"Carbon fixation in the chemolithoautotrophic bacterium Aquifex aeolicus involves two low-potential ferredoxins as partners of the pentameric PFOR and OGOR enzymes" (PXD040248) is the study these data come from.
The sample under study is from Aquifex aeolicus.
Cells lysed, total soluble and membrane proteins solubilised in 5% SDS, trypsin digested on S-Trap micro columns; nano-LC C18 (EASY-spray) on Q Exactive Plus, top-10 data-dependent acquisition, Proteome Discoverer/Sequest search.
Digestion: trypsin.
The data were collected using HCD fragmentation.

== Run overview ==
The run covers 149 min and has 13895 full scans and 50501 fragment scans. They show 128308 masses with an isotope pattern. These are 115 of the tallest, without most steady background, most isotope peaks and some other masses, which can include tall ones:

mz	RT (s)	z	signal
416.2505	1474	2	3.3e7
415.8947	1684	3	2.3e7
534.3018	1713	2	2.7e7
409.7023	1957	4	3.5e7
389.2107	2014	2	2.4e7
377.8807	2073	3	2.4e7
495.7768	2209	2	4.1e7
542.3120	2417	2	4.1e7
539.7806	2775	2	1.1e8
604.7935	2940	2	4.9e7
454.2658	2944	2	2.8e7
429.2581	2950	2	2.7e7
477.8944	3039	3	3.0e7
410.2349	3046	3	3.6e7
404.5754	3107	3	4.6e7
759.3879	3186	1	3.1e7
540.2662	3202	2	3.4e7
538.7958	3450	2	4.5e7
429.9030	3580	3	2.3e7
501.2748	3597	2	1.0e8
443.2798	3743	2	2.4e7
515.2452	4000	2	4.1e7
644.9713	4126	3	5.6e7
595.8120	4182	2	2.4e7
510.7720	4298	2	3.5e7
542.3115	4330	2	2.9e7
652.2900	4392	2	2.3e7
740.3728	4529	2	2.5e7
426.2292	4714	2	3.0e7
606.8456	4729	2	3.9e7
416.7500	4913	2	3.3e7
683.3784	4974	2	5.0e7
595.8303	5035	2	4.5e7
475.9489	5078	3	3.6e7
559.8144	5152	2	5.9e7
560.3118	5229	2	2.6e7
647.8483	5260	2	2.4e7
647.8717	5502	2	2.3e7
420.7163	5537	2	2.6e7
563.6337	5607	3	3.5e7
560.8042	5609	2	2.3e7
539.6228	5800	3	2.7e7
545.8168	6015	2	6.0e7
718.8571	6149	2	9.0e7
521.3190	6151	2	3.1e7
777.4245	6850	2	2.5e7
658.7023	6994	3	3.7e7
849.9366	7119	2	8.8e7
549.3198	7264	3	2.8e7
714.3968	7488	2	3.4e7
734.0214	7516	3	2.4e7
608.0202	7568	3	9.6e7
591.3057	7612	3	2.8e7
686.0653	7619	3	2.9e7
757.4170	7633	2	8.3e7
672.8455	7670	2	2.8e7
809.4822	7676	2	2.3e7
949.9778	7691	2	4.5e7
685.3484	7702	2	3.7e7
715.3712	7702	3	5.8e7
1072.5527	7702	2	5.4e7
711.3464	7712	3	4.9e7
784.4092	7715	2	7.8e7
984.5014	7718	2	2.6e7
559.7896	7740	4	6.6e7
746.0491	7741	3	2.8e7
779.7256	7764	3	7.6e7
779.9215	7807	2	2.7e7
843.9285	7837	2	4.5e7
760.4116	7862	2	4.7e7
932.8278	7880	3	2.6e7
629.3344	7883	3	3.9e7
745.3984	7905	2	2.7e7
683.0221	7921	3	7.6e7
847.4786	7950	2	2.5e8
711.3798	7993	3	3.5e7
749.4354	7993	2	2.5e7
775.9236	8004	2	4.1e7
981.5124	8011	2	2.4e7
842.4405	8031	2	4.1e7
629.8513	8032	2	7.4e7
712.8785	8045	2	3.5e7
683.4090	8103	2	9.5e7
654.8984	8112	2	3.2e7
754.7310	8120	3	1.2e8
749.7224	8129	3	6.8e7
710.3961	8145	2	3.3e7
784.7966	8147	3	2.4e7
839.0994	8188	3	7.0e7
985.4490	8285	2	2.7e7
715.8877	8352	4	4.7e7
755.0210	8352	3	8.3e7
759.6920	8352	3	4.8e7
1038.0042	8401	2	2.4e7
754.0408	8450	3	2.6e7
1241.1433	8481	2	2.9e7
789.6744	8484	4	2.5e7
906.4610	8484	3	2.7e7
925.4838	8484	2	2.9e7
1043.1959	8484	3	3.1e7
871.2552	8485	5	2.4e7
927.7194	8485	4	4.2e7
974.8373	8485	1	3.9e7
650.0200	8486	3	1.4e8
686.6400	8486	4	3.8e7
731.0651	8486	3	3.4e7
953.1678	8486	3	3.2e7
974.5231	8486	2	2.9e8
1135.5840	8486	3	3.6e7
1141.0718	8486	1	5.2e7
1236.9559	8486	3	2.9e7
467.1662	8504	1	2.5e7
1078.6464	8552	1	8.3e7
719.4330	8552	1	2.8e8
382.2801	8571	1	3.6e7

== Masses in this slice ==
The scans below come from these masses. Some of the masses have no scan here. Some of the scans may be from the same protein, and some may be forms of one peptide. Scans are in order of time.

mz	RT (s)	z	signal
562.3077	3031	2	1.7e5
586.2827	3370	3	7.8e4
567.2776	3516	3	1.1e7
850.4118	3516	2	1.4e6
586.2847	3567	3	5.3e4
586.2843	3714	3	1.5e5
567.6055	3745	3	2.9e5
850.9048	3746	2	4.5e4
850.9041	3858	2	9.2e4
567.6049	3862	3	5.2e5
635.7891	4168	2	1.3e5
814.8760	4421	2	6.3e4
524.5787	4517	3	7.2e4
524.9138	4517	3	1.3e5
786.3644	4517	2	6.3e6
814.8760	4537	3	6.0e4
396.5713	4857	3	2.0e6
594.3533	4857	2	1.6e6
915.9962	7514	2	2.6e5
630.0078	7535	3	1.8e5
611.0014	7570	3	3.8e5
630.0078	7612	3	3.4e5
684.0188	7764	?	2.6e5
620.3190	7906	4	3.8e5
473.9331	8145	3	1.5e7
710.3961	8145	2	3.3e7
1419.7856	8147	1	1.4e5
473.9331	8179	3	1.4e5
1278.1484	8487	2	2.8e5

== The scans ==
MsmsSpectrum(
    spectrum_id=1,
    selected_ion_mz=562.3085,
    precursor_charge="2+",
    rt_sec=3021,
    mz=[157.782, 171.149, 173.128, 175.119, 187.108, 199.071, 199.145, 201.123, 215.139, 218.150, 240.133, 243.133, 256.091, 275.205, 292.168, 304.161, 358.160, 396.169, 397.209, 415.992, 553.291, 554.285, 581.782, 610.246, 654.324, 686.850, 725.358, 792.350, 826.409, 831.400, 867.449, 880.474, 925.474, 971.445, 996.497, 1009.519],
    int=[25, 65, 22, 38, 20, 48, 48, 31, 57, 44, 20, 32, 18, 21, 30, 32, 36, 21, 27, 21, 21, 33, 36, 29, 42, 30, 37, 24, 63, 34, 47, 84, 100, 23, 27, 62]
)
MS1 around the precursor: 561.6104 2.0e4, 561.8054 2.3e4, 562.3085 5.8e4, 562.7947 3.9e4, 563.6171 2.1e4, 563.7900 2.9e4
Interpreted peaks: y1 +R = 175.119, y5 = 654.324, y6 +A = 725.358, y7 +T = 826.409, y8 +V = 925.474, b2 +VV = 199.145, a2 = 171.149
Leading candidate: VVVTASYTQR (confidence 99%)
Source protein: Propionate--CoA ligase (acs, O67872)

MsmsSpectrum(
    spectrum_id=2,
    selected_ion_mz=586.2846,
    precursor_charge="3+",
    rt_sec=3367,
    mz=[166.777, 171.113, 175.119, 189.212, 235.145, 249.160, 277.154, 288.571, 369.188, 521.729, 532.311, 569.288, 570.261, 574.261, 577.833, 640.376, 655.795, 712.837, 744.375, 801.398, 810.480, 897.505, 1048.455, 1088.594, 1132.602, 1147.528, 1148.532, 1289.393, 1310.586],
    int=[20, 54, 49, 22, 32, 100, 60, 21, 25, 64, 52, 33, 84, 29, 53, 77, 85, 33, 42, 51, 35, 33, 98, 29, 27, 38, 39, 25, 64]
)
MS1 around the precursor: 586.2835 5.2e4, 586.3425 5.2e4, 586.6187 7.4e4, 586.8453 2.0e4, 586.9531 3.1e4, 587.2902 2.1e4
Interpreted peaks: y8 = 1048.455, y9 +V = 1147.528, y9^2+ = 574.261, y10 +Y = 1310.586, y10^2+ = 655.795, b2 +VA = 171.113, y9 isotope = 1148.532
Leading candidate: VAYIYVDEND(cam)NEKK (confidence 10%); alternatively VAYIYVD(cam)ENDNEKK (confidence 10%); alternatively VAYIYVDENDNE(cam)KK (confidence 5%); alternatively VAYIYVDE(cam)NDNEKK (confidence 5%)
Source protein: Propionate--CoA ligase (acs, O67872), if the peptide is right

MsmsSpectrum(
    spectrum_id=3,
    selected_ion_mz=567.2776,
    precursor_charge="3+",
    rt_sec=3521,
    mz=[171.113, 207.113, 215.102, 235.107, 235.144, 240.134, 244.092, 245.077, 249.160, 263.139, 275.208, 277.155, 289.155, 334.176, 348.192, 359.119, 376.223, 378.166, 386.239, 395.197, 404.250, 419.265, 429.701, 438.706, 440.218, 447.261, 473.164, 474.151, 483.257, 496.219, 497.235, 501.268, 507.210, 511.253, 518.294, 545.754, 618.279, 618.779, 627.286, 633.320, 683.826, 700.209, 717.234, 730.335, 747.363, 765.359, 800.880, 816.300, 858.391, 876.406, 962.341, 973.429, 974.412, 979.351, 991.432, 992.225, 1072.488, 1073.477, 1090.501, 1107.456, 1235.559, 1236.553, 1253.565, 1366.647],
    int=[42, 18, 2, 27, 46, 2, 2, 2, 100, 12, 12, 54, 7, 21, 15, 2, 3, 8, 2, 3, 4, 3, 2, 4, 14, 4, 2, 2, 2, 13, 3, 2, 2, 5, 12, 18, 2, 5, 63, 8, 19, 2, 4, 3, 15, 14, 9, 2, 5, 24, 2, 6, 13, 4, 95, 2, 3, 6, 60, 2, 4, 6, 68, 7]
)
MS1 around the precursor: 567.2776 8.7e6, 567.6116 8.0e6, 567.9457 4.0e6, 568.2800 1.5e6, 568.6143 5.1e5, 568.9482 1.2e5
Interpreted peaks: y2 +KK = 275.208, y3 +E = 404.250, y4 +N = 518.294, y5 +D = 633.320, y6 +N = 747.363, y7 +E = 876.406, y7^2+ = 438.706, y8 +D = 991.432, y8^2+ = 496.219, y9 +V = 1090.501, y9^2+ = 545.754, y10 +Y = 1253.565, y10^2+ = 627.286, y11 +I = 1366.647, y11^2+ = 683.826, y12^2+ +Y = 765.359, y13^2+ +A = 800.880, b2 +VA = 171.113, b3 +Y = 334.176, b4 +I = 447.261, y3-H2O = 386.239, y4-NH3 = 501.268, y6-NH3 = 730.335, y7-H2O = 858.391, y7-H2O^2+ = 429.701, y8-H2O = 973.429, y8-NH3 = 974.412, y9-H2O = 1072.488, y9-NH3 = 1073.477, y10-H2O = 1235.559, y10-H2O^2+ = 618.279, y10-NH3^2+ = 618.779, a4 = 419.265, int. AY-CO = 207.113, int. VD = 215.102, int. AY = 235.107, int. YV-CO = 235.144, int. EN = 244.092, int. DE = 245.077, int. YI-CO = 249.160, int. YV = 263.139, int. YI = 277.155, int. AYI = 348.192, int. DEN = 359.119, int. IYV = 376.223, int. YVD = 378.166, int. YIY = 440.218, int. ENDN = 473.164, int. YVDE = 507.210, int. AYIY = 511.253, y10-H2O isotope = 1236.553
Leading candidate: VAYIYVDENDNEKK (confidence 99%)
Source protein: Propionate--CoA ligase (acs, O67872)

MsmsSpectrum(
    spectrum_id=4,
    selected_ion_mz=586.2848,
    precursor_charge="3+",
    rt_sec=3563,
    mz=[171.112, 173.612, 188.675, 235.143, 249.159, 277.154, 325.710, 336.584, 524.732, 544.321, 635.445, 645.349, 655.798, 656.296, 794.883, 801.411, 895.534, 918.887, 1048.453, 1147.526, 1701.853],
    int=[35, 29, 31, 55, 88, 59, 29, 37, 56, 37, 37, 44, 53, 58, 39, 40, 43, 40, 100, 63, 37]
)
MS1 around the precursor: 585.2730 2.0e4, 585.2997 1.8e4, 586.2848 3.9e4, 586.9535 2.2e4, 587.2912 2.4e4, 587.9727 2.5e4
Interpreted peaks: y8 = 1048.453, y8^2+ = 524.732, y9 +V = 1147.526, y10^2+ +Y = 655.798, b2 +VA = 171.112, y10^2+ isotope = 656.296
Leading candidate: VAYIYVDEND(cam)NEKK (confidence 10%); alternatively VAYIYVD(cam)ENDNEKK (confidence 10%); alternatively VAYIYVDENDNE(cam)KK (confidence 5%); alternatively VAYIYVDE(cam)NDNEKK (confidence 5%)
Source protein: Propionate--CoA ligase (acs, O67872), if the peptide is right

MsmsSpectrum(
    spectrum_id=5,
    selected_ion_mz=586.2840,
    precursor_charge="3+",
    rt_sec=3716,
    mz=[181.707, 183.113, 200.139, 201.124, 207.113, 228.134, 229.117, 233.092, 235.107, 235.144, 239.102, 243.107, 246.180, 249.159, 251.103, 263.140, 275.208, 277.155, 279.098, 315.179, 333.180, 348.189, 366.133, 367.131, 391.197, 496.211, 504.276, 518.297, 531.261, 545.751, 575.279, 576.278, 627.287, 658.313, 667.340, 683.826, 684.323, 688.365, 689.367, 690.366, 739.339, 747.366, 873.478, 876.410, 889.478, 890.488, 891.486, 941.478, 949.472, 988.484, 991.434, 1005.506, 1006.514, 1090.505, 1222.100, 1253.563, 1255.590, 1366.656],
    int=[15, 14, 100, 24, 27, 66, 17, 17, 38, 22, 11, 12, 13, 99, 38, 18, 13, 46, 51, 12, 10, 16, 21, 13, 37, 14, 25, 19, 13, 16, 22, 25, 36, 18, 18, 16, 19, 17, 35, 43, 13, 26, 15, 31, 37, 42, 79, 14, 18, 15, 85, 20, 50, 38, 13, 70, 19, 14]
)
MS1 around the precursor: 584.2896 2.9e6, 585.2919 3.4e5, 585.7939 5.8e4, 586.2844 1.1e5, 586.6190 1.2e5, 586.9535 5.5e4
Relative to scan 3, the neutral mass is about 57.02 Da heavier. The peaks in common include scan 3's y8, y8^2+, y9, y9^2+, y10, y10^2+, y11 and y11^2+. Shifted by that mass: scan 3's b2 to 228.134, b3 to 391.197, b4 to 504.276.
Interpreted peaks: y2 +KK = 275.208, y4 +NE = 518.297, y6 +ND = 747.366, y7 +E = 876.410, y8 +D = 991.434, y8^2+ = 496.211, y9 +V = 1090.505, y9^2+ = 545.751, y10 +Y = 1253.563, y10^2+ = 627.287, y11 +I = 1366.656, y11^2+ = 683.826, b2 +(cam)-VA = 228.134, b3 +Y = 391.197, b4 +I = 504.276, b5 +Y = 667.340, a2 = 200.139, int. AYI = 348.189, y11^2+ isotope = 684.323
Leading candidate: (cam)-VAYIYVDENDNEKK (confidence 70%)
Source protein: Propionate--CoA ligase (acs, O67872), if the peptide is right

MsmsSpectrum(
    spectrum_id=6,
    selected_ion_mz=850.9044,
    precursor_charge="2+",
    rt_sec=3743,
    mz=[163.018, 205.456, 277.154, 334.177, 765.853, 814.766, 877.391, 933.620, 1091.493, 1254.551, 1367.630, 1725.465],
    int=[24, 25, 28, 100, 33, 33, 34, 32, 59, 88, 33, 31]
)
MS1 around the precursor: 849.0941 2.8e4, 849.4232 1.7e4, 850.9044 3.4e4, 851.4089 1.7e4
Interpreted peaks: y7 = 877.391, y9 +VD = 1091.493, y10 +Y = 1254.551, y11 +I = 1367.630, y12^2+ +Y = 765.853, b3 +VAY = 334.177, int. YI = 277.154
Leading candidate: VAYIYVDEN(deam)DNEKK (confidence 45%); alternatively VAYIYVDENDN(deam)EKK (confidence 40%)
Source protein: Propionate--CoA ligase (acs, O67872)

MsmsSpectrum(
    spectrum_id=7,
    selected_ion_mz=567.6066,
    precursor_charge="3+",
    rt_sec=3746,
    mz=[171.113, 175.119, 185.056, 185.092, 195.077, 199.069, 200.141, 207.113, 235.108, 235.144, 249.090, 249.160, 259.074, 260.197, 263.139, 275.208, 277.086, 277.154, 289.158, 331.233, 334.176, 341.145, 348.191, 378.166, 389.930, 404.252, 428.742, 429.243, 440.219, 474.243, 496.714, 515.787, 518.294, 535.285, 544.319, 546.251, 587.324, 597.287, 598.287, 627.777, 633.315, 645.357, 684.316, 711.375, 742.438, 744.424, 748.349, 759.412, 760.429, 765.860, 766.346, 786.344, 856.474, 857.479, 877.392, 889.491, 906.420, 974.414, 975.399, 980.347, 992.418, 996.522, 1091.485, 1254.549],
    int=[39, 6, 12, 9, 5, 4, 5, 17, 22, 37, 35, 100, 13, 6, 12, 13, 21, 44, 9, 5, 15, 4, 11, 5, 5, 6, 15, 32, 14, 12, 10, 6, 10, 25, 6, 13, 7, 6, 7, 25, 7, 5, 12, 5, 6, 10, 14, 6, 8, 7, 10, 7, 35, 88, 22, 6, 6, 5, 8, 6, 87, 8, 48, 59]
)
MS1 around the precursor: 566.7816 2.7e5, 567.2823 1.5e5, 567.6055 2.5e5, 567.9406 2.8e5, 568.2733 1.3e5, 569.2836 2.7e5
Relative to scan 3, the neutral mass is about 0.99 Da heavier. Recurring here: that scan's b2, b3, y2, y3, y4 and y5. Shifted by that mass, divided by the ion's charge: that scan's y6 to 748.349, y7 to 877.392, y8 to 992.418, y8^2+ to 496.714, y9 to 1091.485.
Interpreted peaks: y2 +KK = 275.208, y3 +E = 404.252, y4 +N = 518.294, y5 +D = 633.315, y6 +N(deam) = 748.349, y7 +E = 877.392, y8 +D = 992.418, y8^2+ = 496.714, y9 +V = 1091.485, y9^2+ = 546.251, y10 +Y = 1254.549, y10^2+ = 627.777, y11^2+ +I = 684.316, y12^2+ +Y = 765.860, b2 +VA = 171.113, b3 +Y = 334.176, y8-H2O = 974.414, y8-NH3 = 975.399, int. AYI = 348.191, int. YVD = 378.166, int. YIY = 440.219
Leading candidate: VAYIYVDEN(deam)DNEKK (confidence 98%)
Source protein: Propionate--CoA ligase (acs, O67872)

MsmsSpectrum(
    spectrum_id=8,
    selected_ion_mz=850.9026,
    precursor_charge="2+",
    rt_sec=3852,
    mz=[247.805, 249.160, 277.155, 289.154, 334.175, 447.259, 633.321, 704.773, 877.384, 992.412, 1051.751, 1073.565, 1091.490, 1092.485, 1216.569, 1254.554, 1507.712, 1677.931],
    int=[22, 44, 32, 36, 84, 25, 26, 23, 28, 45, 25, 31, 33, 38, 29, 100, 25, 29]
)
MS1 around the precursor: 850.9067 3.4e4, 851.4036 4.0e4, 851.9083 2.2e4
The same neutral mass as scan 7, at another charge, but 2 min later. The peaks in common include that scan's b3, y5, y7, y8, y9 and y10.
Interpreted peaks: y5 = 633.321, y7 +EN(deam) = 877.384, y8 +D = 992.412, y9 +V = 1091.490, y10 +Y = 1254.554, b3 +VAY = 334.175, b4 +I = 447.259, int. YI-CO = 249.160, int. YI = 277.155, y9 isotope = 1092.485
Leading candidate: VAYIYVDEN(deam)DNEKK (confidence 85%)
Source protein: Propionate--CoA ligase (acs, O67872)

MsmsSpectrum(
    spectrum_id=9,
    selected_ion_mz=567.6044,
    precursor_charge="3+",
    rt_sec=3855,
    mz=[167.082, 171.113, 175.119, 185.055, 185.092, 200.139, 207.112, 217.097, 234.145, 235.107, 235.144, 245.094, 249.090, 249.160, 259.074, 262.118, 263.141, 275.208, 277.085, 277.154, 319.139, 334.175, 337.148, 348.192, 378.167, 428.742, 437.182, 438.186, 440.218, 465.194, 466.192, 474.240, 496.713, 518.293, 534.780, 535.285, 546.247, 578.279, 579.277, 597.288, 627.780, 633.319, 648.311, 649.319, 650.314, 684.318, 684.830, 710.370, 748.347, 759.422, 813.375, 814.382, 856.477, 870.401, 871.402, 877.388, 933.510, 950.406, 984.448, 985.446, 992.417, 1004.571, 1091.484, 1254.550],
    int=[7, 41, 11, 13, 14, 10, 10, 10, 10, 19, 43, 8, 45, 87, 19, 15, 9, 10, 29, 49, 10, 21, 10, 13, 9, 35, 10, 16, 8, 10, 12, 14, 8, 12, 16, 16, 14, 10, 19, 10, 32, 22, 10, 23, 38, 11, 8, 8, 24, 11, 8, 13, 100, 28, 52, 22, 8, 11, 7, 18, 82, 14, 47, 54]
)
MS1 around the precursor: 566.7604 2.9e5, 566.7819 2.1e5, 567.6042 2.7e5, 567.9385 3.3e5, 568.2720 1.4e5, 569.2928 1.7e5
Same neutral mass as scan 8, in a different charge state and at about the same time. Recurring here: scan 8's b3, y5, y7, y8, y9 and y10.
Interpreted peaks: y2 +KK = 275.208, y4 +NE = 518.293, y5 +D = 633.319, y6 +N(deam) = 748.347, y7 +E = 877.388, y8 +D = 992.417, y8^2+ = 496.713, y9 +V = 1091.484, y9^2+ = 546.247, y10 +Y = 1254.550, y10^2+ = 627.780, y11^2+ +I = 684.318, b2 +VA = 171.113, b3 +Y = 334.175, int. AYI = 348.192, int. YVD = 378.167, int. YIY = 440.218
Leading candidate: VAYIYVDEN(deam)DNEKK (confidence 99%)
Source protein: Propionate--CoA ligase (acs, O67872)

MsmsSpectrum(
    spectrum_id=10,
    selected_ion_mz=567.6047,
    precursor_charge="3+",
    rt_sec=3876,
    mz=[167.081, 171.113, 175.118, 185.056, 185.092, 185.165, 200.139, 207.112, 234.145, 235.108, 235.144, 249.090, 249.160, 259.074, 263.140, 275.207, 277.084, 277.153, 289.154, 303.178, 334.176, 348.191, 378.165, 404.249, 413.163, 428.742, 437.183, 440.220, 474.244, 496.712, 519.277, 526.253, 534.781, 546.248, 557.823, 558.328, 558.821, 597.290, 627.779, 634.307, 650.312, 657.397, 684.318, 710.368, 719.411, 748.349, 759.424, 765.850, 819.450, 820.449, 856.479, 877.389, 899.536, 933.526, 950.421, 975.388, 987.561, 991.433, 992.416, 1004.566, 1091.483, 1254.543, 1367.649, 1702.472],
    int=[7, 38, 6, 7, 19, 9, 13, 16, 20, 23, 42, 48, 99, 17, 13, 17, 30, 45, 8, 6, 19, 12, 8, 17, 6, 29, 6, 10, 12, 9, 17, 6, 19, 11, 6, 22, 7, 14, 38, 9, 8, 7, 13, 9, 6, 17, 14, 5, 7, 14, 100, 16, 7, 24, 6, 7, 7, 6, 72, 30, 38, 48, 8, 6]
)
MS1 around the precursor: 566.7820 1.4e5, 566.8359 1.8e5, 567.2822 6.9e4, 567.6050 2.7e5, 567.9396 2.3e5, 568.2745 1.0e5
Same precursor as scan 9 and at about the same time. A modification may sit on another residue here, which would move the fragments between the two sites. The peaks in common include that scan's y7, y8, y8^2+, y9, y9^2+, y10, y10^2+ and y11^2+.
Interpreted peaks: y2 +KK = 275.207, y3 +E = 404.249, y4 +N(deam) = 519.277, y5 +D = 634.307, y6 +N = 748.349, y7 +E = 877.389, y8 +D = 992.416, y8^2+ = 496.712, y9 +V = 1091.483, y9^2+ = 546.248, y10 +Y = 1254.543, y10^2+ = 627.779, y11^2+ +I = 684.318, y12^2+ +Y = 765.850, b2 +VA = 171.113, b3 +Y = 334.176, y8-NH3 = 975.388, int. AYI = 348.191, int. YVD = 378.165, int. YIY = 440.220
Leading candidate: VAYIYVDENDN(deam)EKK (confidence 99%)
Source protein: Propionate--CoA ligase (acs, O67872)

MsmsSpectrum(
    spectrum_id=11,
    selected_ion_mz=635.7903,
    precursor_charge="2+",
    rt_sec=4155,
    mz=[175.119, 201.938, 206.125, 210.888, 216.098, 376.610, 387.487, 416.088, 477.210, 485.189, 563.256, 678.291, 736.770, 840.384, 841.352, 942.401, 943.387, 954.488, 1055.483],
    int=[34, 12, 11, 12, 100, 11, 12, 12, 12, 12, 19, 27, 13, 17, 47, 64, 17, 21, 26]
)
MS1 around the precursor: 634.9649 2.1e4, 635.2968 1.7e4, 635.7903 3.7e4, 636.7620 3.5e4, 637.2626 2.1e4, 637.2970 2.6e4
Interpreted peaks: y1 +R = 175.119, y4 +C(cam)LD = 563.256, y5 +N(deam) = 678.291, y6 +Y = 841.352, y7 +T = 942.401, y8 +I = 1055.483, b2 +TN = 216.098
Leading candidate: TNITYN(deam)C(cam)LDR (confidence 99%)
Source protein: Propionate--CoA ligase (acs, O67872)

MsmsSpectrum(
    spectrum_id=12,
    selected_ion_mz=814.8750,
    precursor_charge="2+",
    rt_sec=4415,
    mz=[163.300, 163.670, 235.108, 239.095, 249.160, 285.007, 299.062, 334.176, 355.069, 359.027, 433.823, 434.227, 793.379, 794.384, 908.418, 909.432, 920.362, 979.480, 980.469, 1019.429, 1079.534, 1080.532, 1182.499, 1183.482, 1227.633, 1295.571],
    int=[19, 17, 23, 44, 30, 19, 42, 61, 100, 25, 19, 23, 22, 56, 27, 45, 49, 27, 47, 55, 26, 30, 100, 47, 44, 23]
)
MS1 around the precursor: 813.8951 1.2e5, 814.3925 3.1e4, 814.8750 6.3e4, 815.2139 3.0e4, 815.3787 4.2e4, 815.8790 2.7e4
Interpreted peaks: y7 = 920.362, y8 +V = 1019.429, y9 +Y = 1182.499, y10 +I = 1295.571, b3 +VAY = 334.176
Leading candidate: VAYIYVD(cam)ENDNEK (confidence 10%); alternatively VAYIYVDEND(cam)NEK (confidence 10%); alternatively VAYIYVDENDNE(cam)K (confidence 10%); alternatively VAYIYVDE(cam)NDNEK (confidence 5%)
Source protein: Propionate--CoA ligase (acs, O67872), if the peptide is right

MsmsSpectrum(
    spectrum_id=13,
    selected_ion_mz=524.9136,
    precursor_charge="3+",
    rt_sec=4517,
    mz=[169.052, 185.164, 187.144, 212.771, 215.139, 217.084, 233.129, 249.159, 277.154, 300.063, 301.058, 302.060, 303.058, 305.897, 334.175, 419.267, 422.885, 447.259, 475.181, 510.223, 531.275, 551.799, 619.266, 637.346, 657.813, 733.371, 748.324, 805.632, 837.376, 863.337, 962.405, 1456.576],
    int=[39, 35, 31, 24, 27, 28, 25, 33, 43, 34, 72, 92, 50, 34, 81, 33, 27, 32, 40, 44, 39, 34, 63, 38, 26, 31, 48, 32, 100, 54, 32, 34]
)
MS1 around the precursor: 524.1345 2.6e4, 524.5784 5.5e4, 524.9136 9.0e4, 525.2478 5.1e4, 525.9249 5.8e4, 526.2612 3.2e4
Interpreted peaks: y5 = 619.266, y7 +DE = 863.337, y8 +V = 962.405, b3 +VAY = 334.175, b4 +I = 447.259, a4 = 419.267
Leading candidate: VAYIYVDENDNEK at M+1 (confidence 99%)
Source protein: Propionate--CoA ligase (acs, O67872)

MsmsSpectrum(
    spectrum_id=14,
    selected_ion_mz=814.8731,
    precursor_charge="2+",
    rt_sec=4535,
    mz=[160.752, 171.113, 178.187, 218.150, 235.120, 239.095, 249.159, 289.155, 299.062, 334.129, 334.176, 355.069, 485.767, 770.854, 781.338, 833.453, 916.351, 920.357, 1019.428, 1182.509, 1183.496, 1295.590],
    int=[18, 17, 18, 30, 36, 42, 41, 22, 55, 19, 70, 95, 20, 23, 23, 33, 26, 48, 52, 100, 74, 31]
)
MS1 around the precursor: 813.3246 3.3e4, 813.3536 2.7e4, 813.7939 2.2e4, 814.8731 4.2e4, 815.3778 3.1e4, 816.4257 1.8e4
Interpreted peaks: y7 = 920.357, y8 +V = 1019.428, y10 +IY = 1295.590, b2 +VA = 171.113, b3 +Y = 334.176
Leading candidate: VAYIYVD(cam)ENDNEK (confidence 10%); alternatively VAYIYVDEND(cam)NEK (confidence 10%); alternatively VAYIYVDENDNE(cam)K (confidence 10%); alternatively VAYIYVDE(cam)NDNEK (confidence 5%)
Source protein: Propionate--CoA ligase (acs, O67872), if the peptide is right

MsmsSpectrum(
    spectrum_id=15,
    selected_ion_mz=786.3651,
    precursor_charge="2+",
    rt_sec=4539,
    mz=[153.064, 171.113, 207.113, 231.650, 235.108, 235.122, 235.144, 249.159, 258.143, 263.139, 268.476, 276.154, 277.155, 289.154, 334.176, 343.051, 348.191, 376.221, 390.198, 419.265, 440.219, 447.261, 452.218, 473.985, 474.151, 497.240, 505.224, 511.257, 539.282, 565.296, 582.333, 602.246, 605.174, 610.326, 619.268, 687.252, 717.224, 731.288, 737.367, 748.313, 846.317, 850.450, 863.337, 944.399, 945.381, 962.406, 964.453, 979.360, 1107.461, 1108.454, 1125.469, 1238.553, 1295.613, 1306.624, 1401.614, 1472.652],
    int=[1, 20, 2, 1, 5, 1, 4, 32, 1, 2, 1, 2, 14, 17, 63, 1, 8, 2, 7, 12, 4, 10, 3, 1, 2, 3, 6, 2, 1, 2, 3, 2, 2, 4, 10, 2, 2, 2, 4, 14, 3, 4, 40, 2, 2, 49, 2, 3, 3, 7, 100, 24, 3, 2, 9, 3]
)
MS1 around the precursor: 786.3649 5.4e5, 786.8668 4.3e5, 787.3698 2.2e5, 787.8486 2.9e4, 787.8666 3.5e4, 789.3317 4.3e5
Against scan 3, this peptide measures about 128.10 Da lighter. The peaks in common include that scan's b2, b3 and b4. Moved by the same mass: scan 3's y3 to 276.154 (y2 here), y4 to 390.198 (y3 here), y5 to 505.224 (y4 here), y6 to 619.268 (y5 here), y7 to 748.313 (y6 here).
Interpreted peaks: y2 +EK = 276.154, y3 +N = 390.198, y4 +D = 505.224, y5 +N = 619.268, y6 +E = 748.313, y7 +D = 863.337, y8 +V = 962.406, y9 +Y = 1125.469, y10 +I = 1238.553, y11 +Y = 1401.614, y12 +A = 1472.652, b2 +VA = 171.113, b3 +Y = 334.176, b4 +I = 447.261, b5 +Y = 610.326, y2-H2O = 258.143, y5-NH3 = 602.246, y6-NH3 = 731.288, y7-NH3 = 846.317, y8-H2O = 944.399, y8-NH3 = 945.381, y9-H2O = 1107.461, a4 = 419.265, a5 = 582.333, int. AY-CO = 207.113, int. AY = 235.108, int. YV-CO = 235.144, int. YI-CO = 249.159, int. YV = 263.139, int. YI = 277.155, int. AYI = 348.191, int. IYV = 376.221, int. YIY = 440.219, int. AYIY = 511.257, int. YIYV = 539.282
Leading candidate: VAYIYVDENDNEK (confidence 99%)
Source protein: Propionate--CoA ligase (acs, O67872)

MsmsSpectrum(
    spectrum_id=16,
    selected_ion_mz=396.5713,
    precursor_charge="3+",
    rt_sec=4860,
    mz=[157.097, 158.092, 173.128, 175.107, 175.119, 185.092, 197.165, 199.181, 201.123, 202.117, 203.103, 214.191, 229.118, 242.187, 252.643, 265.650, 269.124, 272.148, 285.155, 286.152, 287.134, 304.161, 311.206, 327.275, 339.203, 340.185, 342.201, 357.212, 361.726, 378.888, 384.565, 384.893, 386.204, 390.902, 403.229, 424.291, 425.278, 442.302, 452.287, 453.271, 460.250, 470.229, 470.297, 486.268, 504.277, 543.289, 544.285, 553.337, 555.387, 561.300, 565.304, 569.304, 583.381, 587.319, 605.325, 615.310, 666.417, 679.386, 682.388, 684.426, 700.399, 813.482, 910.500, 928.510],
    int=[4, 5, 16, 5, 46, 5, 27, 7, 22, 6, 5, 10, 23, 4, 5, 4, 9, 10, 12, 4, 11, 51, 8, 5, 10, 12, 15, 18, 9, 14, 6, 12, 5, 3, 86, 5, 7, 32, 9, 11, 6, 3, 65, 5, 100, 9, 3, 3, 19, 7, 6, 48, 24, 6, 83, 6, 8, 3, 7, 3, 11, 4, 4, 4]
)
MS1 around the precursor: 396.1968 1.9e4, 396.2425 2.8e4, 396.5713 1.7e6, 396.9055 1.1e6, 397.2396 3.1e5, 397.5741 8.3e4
Interpreted peaks: y1 +R = 175.119, y2 +E = 304.161, y3 +V = 403.229, y3^2+ = 202.117, y4 +T = 504.277, y4^2+ = 252.643, y5 +T = 605.325, b2 +KI = 242.187, b3 +D = 357.212, b4 +L = 470.297, b5 +L = 583.381, b6 +T = 684.426, y1-NH3 = 158.092, y2-H2O = 286.152, y2-NH3 = 287.134, y3-NH3 = 386.204, y4-H2O = 486.268, y5-H2O = 587.319, y6-H2O = 700.399, y7-H2O = 813.482, y8-H2O = 928.510, b3-H2O = 339.203, b3-NH3 = 340.185, b4-H2O = 452.287, b4-NH3 = 453.271, b6-H2O = 666.417, a2 = 214.191, a4 = 442.302, a5 = 555.387, int. TV-CO = 173.128, int. TT-CO = 175.107, int. TT-H2O = 185.092, int. TV = 201.123, int. TT = 203.103, int. ID = 229.118, int. IDL = 342.201
Leading candidate: KIDLLTTVER (confidence 99%)
Source protein: Propionate--CoA ligase (acs, O67872)

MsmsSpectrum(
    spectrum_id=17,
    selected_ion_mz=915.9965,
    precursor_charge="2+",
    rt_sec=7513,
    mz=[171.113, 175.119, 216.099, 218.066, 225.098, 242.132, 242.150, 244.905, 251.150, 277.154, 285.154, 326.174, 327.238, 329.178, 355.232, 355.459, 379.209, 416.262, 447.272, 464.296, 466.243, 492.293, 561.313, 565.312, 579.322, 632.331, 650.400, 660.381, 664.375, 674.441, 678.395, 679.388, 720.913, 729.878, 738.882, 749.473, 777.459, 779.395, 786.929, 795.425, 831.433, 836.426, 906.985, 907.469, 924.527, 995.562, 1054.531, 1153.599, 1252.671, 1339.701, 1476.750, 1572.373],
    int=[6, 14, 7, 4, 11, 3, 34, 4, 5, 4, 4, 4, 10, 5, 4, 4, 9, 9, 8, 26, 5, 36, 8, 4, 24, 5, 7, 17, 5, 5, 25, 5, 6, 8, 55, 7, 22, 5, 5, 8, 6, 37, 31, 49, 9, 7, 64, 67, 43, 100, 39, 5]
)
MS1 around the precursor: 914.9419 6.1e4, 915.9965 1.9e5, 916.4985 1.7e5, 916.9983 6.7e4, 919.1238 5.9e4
Interpreted peaks: y1 +R = 175.119, y4 +GAL = 416.262, y6 +SE = 632.331, y7 +F = 779.395, y8 +G = 836.426, y9 +A = 907.469, y10 +F = 1054.531, y11 +V = 1153.599, y12 +V = 1252.671, y13 +S = 1339.701, y14 +H = 1476.750, y14^2+ = 738.882, y15^2+ +I = 795.425, b2 +IG = 171.113, b3 +A = 242.150, b4 +I = 355.232, b5 +H = 492.293, b6 +S = 579.322, b7 +V = 678.395, b8 +V = 777.459, b9 +F = 924.527, b10 +A = 995.562, y14-H2O^2+ = 729.878, b6-H2O = 561.313, b7-H2O = 660.381, a4 = 327.238, a5 = 464.296, a7 = 650.400, parent-H2O^2+ = 906.985, int. HS = 225.098, int. IH = 251.150, int. GAIH = 379.209
Leading candidate: IGAIHSVVFAGFSEGALR (confidence 75%); alternatively LGAIHSVVFAGFSEGALR (confidence 25%)
Source protein: Propionate--CoA ligase (acs, O67872)

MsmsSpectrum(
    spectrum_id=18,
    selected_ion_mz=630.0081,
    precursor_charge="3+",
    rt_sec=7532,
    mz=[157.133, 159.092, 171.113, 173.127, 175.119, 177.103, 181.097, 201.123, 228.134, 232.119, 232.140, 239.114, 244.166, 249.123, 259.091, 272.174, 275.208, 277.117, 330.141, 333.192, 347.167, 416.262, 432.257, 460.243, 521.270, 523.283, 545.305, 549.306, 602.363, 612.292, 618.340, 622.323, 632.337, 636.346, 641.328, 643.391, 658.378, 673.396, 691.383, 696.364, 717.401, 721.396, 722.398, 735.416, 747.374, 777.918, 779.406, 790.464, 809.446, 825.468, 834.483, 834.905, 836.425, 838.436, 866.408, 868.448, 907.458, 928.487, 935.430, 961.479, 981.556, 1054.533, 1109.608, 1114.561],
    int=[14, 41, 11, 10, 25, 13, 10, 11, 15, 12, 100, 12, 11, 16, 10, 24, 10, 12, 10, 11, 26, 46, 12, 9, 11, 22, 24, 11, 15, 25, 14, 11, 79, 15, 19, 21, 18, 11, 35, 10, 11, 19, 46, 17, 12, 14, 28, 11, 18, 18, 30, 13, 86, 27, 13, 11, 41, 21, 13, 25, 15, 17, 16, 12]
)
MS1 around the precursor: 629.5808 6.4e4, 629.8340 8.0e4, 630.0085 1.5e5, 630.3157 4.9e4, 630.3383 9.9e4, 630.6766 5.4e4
Interpreted peaks: y1 +R = 175.119, y4 +GAL = 416.262, y5 +E = 545.305, y6 +S = 632.337, y7 +F = 779.406, y8 +G = 836.425, y9 +A = 907.458, y10 +F = 1054.533, b1 +(cam)-I = 171.113, b2 +G = 228.134, b6 = 636.346, b7 +V = 735.416, b8 +V = 834.483, b9 +F = 981.556, b11 +AG = 1109.608, b6-H2O = 618.340, b7-H2O = 717.401
Leading candidate: (cam)-IGAIHSVVFAGFSEGALR (confidence 75%); alternatively (cam)-LGAIHSVVFAGFSEGALR (confidence 10%)
Source protein: Propionate--CoA ligase (acs, O67872)

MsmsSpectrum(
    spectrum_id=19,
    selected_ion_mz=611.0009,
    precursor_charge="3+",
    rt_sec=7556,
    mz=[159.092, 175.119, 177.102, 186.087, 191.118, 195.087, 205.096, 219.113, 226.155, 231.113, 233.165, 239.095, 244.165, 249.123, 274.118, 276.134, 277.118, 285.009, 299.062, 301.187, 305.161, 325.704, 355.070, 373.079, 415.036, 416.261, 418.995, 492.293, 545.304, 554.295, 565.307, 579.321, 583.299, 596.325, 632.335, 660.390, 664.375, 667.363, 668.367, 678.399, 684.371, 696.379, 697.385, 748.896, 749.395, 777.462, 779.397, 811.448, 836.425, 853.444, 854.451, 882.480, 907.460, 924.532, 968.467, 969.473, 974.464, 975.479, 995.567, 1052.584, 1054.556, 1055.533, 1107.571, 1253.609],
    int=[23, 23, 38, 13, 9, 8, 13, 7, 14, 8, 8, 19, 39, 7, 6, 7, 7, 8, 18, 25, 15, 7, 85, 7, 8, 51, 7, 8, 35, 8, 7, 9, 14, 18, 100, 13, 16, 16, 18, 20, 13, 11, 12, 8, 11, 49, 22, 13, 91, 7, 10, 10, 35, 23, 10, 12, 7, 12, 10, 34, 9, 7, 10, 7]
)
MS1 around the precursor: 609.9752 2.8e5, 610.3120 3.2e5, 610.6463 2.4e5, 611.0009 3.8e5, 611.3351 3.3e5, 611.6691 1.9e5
Interpreted peaks: y1 +R = 175.119, y4 +GAL = 416.261, y5 +E = 545.304, y6 +S = 632.335, y7 +F = 779.397, y8 +G = 836.425, y9 +A = 907.460, y16^3+ = 554.295, b5 = 492.293, b6 +S = 579.321, b7 +V = 678.399, b8 +V = 777.462, b9 +F = 924.532, b10 +A = 995.567, b11 +G = 1052.584, int. GF-CO = 177.102, int. FA-CO = 191.118, int. GF = 205.096, int. FA = 219.113, int. FAG = 276.134
Leading candidate: IGAIHSVVFAGFSEGALR (confidence 75%); alternatively LGAIHSVVFAGFSEGALR (confidence 25%)
Source protein: Propionate--CoA ligase (acs, O67872)
Apparently also in the isolation window: HGIFQLYDWAGNLHR, charge 3, m/z 609.64; its peaks: b2 = 195.087, b5 = 583.299, y5 = 596.325, y6 = 667.363, b6 = 696.379, y7 = 853.444, y8 = 968.467

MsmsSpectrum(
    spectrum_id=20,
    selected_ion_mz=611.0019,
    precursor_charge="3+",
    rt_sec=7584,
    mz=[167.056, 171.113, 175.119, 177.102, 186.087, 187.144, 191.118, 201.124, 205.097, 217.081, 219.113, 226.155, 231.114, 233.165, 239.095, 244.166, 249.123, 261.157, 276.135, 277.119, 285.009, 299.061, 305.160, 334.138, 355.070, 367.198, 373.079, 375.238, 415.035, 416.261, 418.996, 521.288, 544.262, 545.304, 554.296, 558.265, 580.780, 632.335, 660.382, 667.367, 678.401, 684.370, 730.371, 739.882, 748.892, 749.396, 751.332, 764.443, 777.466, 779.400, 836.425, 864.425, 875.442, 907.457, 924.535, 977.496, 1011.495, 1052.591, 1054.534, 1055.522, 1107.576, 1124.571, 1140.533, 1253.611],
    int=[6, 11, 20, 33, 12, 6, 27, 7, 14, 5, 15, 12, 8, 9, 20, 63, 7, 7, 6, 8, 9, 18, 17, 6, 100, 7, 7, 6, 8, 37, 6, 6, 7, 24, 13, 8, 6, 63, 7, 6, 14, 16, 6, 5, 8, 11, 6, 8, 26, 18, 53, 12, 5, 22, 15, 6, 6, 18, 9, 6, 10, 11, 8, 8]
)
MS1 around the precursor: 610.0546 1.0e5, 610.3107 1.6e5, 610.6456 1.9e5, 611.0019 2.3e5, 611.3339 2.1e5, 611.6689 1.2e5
Interpreted peaks: y1 +R = 175.119, y4 +GAL = 416.261, y5 +E = 545.304, y6 +S = 632.335, y7 +F = 779.400, y8 +G = 836.425, y9 +A = 907.457, y10 +F = 1054.534, y16^3+ = 554.296, b2 +IG = 171.113, b7 = 678.401, b8 +V = 777.466, b9 +F = 924.535, b11 +AG = 1052.591, y14-NH3^2+ = 730.371, b7-H2O = 660.382, int. FAG = 276.135
Leading candidate: IGAIHSVVFAGFSEGALR (confidence 75%); alternatively LGAIHSVVFAGFSEGALR (confidence 25%)
Source protein: Propionate--CoA ligase (acs, O67872)

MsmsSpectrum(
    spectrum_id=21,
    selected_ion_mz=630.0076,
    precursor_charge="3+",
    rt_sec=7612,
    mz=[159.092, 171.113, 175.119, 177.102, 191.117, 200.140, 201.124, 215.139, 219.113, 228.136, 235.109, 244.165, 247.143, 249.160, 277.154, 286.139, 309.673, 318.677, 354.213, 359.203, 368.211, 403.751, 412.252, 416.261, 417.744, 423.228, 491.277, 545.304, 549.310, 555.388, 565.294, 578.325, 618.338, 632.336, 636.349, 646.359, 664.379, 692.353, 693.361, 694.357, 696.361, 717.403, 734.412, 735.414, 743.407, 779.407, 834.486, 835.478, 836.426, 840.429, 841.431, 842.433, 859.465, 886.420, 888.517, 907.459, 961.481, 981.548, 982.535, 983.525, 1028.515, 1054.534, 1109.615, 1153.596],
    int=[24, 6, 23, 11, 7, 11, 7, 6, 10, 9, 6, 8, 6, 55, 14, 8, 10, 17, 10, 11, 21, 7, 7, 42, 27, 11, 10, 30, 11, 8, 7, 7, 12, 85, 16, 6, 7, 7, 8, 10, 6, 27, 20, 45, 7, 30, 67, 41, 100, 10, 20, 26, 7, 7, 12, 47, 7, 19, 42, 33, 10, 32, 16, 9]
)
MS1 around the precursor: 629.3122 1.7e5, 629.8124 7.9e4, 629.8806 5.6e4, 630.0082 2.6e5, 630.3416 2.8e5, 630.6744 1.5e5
Interpreted peaks: y1 +R = 175.119, y4 +GAL = 416.261, y5 +E = 545.304, y6 +S = 632.336, y7 +F = 779.407, y8 +G = 836.426, y9 +A = 907.459, y10 +F = 1054.534, y11 +V = 1153.596, y17^2+ = 859.465, b1 +(cam)-I = 171.113, b2 +G = 228.136, b4 +AI = 412.252, b5 +H = 549.310, b6 +S = 636.349, b6^2+ = 318.677, b7 +V = 735.414, b7^2+ = 368.211, b8 +V = 834.486, b8^2+ = 417.744, b9 +F = 981.548, b9^2+ = 491.277, b11 +AG = 1109.615, b6-H2O = 618.338, b6-H2O^2+ = 309.673, b7-H2O = 717.403, b7-H2O^2+ = 359.203, a2 = 200.140, int. FA-CO = 191.117, int. FA = 219.113, int. FS = 235.109, int. VF = 247.143
Leading candidate: (cam)-IGAIHSVVFAGFSEGALR (confidence 75%); alternatively (cam)-LGAIHSVVFAGFSEGALR (confidence 10%); alternatively LGAIH(cam)SVVFAGFSEGALR (confidence 5%)
Source protein: Propionate--CoA ligase (acs, O67872)

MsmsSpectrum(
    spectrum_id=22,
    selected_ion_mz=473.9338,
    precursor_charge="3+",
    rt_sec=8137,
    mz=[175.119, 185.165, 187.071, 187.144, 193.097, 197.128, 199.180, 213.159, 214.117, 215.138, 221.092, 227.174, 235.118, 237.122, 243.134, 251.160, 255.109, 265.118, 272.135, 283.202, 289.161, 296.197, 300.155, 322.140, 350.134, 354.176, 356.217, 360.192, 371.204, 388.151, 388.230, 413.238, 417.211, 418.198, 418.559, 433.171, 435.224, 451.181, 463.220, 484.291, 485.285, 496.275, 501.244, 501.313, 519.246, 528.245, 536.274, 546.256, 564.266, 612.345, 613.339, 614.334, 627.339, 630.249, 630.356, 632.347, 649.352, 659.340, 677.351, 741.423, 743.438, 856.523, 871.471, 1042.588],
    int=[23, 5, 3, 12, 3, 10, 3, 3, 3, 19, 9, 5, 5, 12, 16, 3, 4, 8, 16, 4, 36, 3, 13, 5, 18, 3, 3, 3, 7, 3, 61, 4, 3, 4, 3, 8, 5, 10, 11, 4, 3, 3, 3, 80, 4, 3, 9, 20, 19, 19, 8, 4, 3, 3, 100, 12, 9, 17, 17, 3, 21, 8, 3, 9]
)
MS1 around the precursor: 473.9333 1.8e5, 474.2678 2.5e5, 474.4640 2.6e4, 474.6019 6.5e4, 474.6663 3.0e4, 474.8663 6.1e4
Interpreted peaks: y1 +R = 175.119, y2 +N = 289.161, y3 +V = 388.230, y4 +L = 501.313, y4^2+ = 251.160, y5 +E = 630.356, y6 +L = 743.438, y7 +L = 856.523, y9 +GE = 1042.588, b2 +IT = 215.138, b4 +YG = 435.224, b5 +E = 564.266, b6 +L = 677.351, y2-NH3 = 272.135, y3-NH3 = 371.204, y4-NH3 = 484.291, y5-H2O = 612.345, b2-H2O = 197.128, b3-H2O = 360.192, b4-H2O = 417.211, b5-H2O = 546.256, b6-H2O = 659.340, a2 = 187.144, a5 = 536.274, a6 = 649.352, int. LV-CO = 185.165, int. GE = 187.071, int. YG-CO = 193.097, int. LL-CO = 199.180, int. LV = 213.159, int. VN = 214.117, int. YG = 221.092, int. LL = 227.174, int. TY-CO = 237.122, int. EL = 243.134, int. TY = 265.118, int. GEL = 300.155, int. TYG = 322.140, int. YGE = 350.134, int. ELL = 356.217, int. GELL = 413.238, int. TYGE = 451.181, int. YGEL = 463.220
Leading candidate: ITYGELLELVNR (confidence 99%)
Source protein: Propionate--CoA ligase (acs, O67872)

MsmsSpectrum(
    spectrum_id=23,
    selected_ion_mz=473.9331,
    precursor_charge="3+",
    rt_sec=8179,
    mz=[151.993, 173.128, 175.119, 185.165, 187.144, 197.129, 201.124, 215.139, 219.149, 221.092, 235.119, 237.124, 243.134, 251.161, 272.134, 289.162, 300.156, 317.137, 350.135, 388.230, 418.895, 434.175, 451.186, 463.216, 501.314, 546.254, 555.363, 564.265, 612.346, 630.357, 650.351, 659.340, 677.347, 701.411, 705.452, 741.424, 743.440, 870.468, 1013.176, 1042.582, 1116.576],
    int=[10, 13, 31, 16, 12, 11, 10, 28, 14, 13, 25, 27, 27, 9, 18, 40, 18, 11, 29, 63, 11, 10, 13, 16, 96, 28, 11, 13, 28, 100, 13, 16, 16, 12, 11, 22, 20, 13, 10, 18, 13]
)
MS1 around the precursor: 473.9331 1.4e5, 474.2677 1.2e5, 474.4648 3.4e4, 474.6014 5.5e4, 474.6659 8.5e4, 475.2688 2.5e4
The same precursor as scan 22. Shared peaks include scan 22's y1, y2, y3, y4, y4^2+, y5, y6 and y9.
Interpreted peaks: y1 +R = 175.119, y2 +N = 289.162, y3 +V = 388.230, y4 +L = 501.314, y4^2+ = 251.161, y5 +E = 630.357, y6 +L = 743.440, y9 +GEL = 1042.582, b2 +IT = 215.139, b5 +YGE = 564.265, b6 +L = 677.347, y2-NH3 = 272.134, y5-H2O = 612.346, b2-H2O = 197.129, b5-H2O = 546.254, b6-H2O = 659.340, a2 = 187.144, int. YG = 221.092, int. EL = 243.134, int. GEL = 300.156, int. YGE = 350.135, int. TYGE = 451.186, int. YGEL = 463.216
Leading candidate: ITYGELLELVNR (confidence 99%)
Source protein: Propionate--CoA ligase (acs, O67872)

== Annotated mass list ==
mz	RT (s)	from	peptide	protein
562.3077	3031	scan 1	VVVTASYTQR	acs
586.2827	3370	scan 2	VAYIYVDEND(cam)NEKK (only a guess)	acs, if the peptide is right
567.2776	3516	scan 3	VAYIYVDENDNEKK	acs
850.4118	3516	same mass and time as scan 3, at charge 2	VAYIYVDENDNEKK	acs
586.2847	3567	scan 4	VAYIYVDEND(cam)NEKK (only a guess)	acs, if the peptide is right
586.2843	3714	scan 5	(cam)-VAYIYVDENDNEKK (uncertain)	acs, if the peptide is right
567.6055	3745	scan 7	VAYIYVDEN(deam)DNEKK	acs
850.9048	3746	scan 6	VAYIYVDEN(deam)DNEKK (site uncertain)	acs
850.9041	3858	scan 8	VAYIYVDEN(deam)DNEKK	acs
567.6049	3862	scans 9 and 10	VAYIYVDENDN(deam)EKK	acs
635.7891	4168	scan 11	TNITYN(deam)C(cam)LDR	acs
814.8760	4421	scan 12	VAYIYVD(cam)ENDNEK (only a guess)	acs, if the peptide is right
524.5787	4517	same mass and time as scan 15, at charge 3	VAYIYVDENDNEK	acs
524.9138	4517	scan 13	VAYIYVDENDNEK at M+1	acs
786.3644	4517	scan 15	VAYIYVDENDNEK	acs
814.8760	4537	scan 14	VAYIYVD(cam)ENDNEK (only a guess)	acs, if the peptide is right
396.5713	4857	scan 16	KIDLLTTVER	acs
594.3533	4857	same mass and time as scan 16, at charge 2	KIDLLTTVER	acs
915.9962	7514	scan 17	IGAIHSVVFAGFSEGALR (I or L uncertain)	acs
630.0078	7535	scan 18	(cam)-IGAIHSVVFAGFSEGALR (I or L uncertain)	acs
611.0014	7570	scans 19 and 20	IGAIHSVVFAGFSEGALR (I or L uncertain)	acs
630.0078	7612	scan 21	(cam)-IGAIHSVVFAGFSEGALR (site uncertain)	acs
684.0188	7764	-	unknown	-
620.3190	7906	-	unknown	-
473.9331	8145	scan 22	ITYGELLELVNR	acs
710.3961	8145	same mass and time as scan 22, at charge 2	ITYGELLELVNR	acs
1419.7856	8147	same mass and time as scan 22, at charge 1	ITYGELLELVNR	acs
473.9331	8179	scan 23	ITYGELLELVNR	acs
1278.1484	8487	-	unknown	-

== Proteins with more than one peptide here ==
- Scans 1, 3, 6, 7, 8, 9, 10, 11, 13, 15, 16, 17, 18, 19, 20, 21, 22 and 23: 7 peptides of Propionate--CoA ligase (acs, O67872). These scans cover residues 78-87, 97-122, 158-175, 185-194 and 198-207 of its 510 residues. Scans 2, 4, 5, 12 and 14 may belong here too.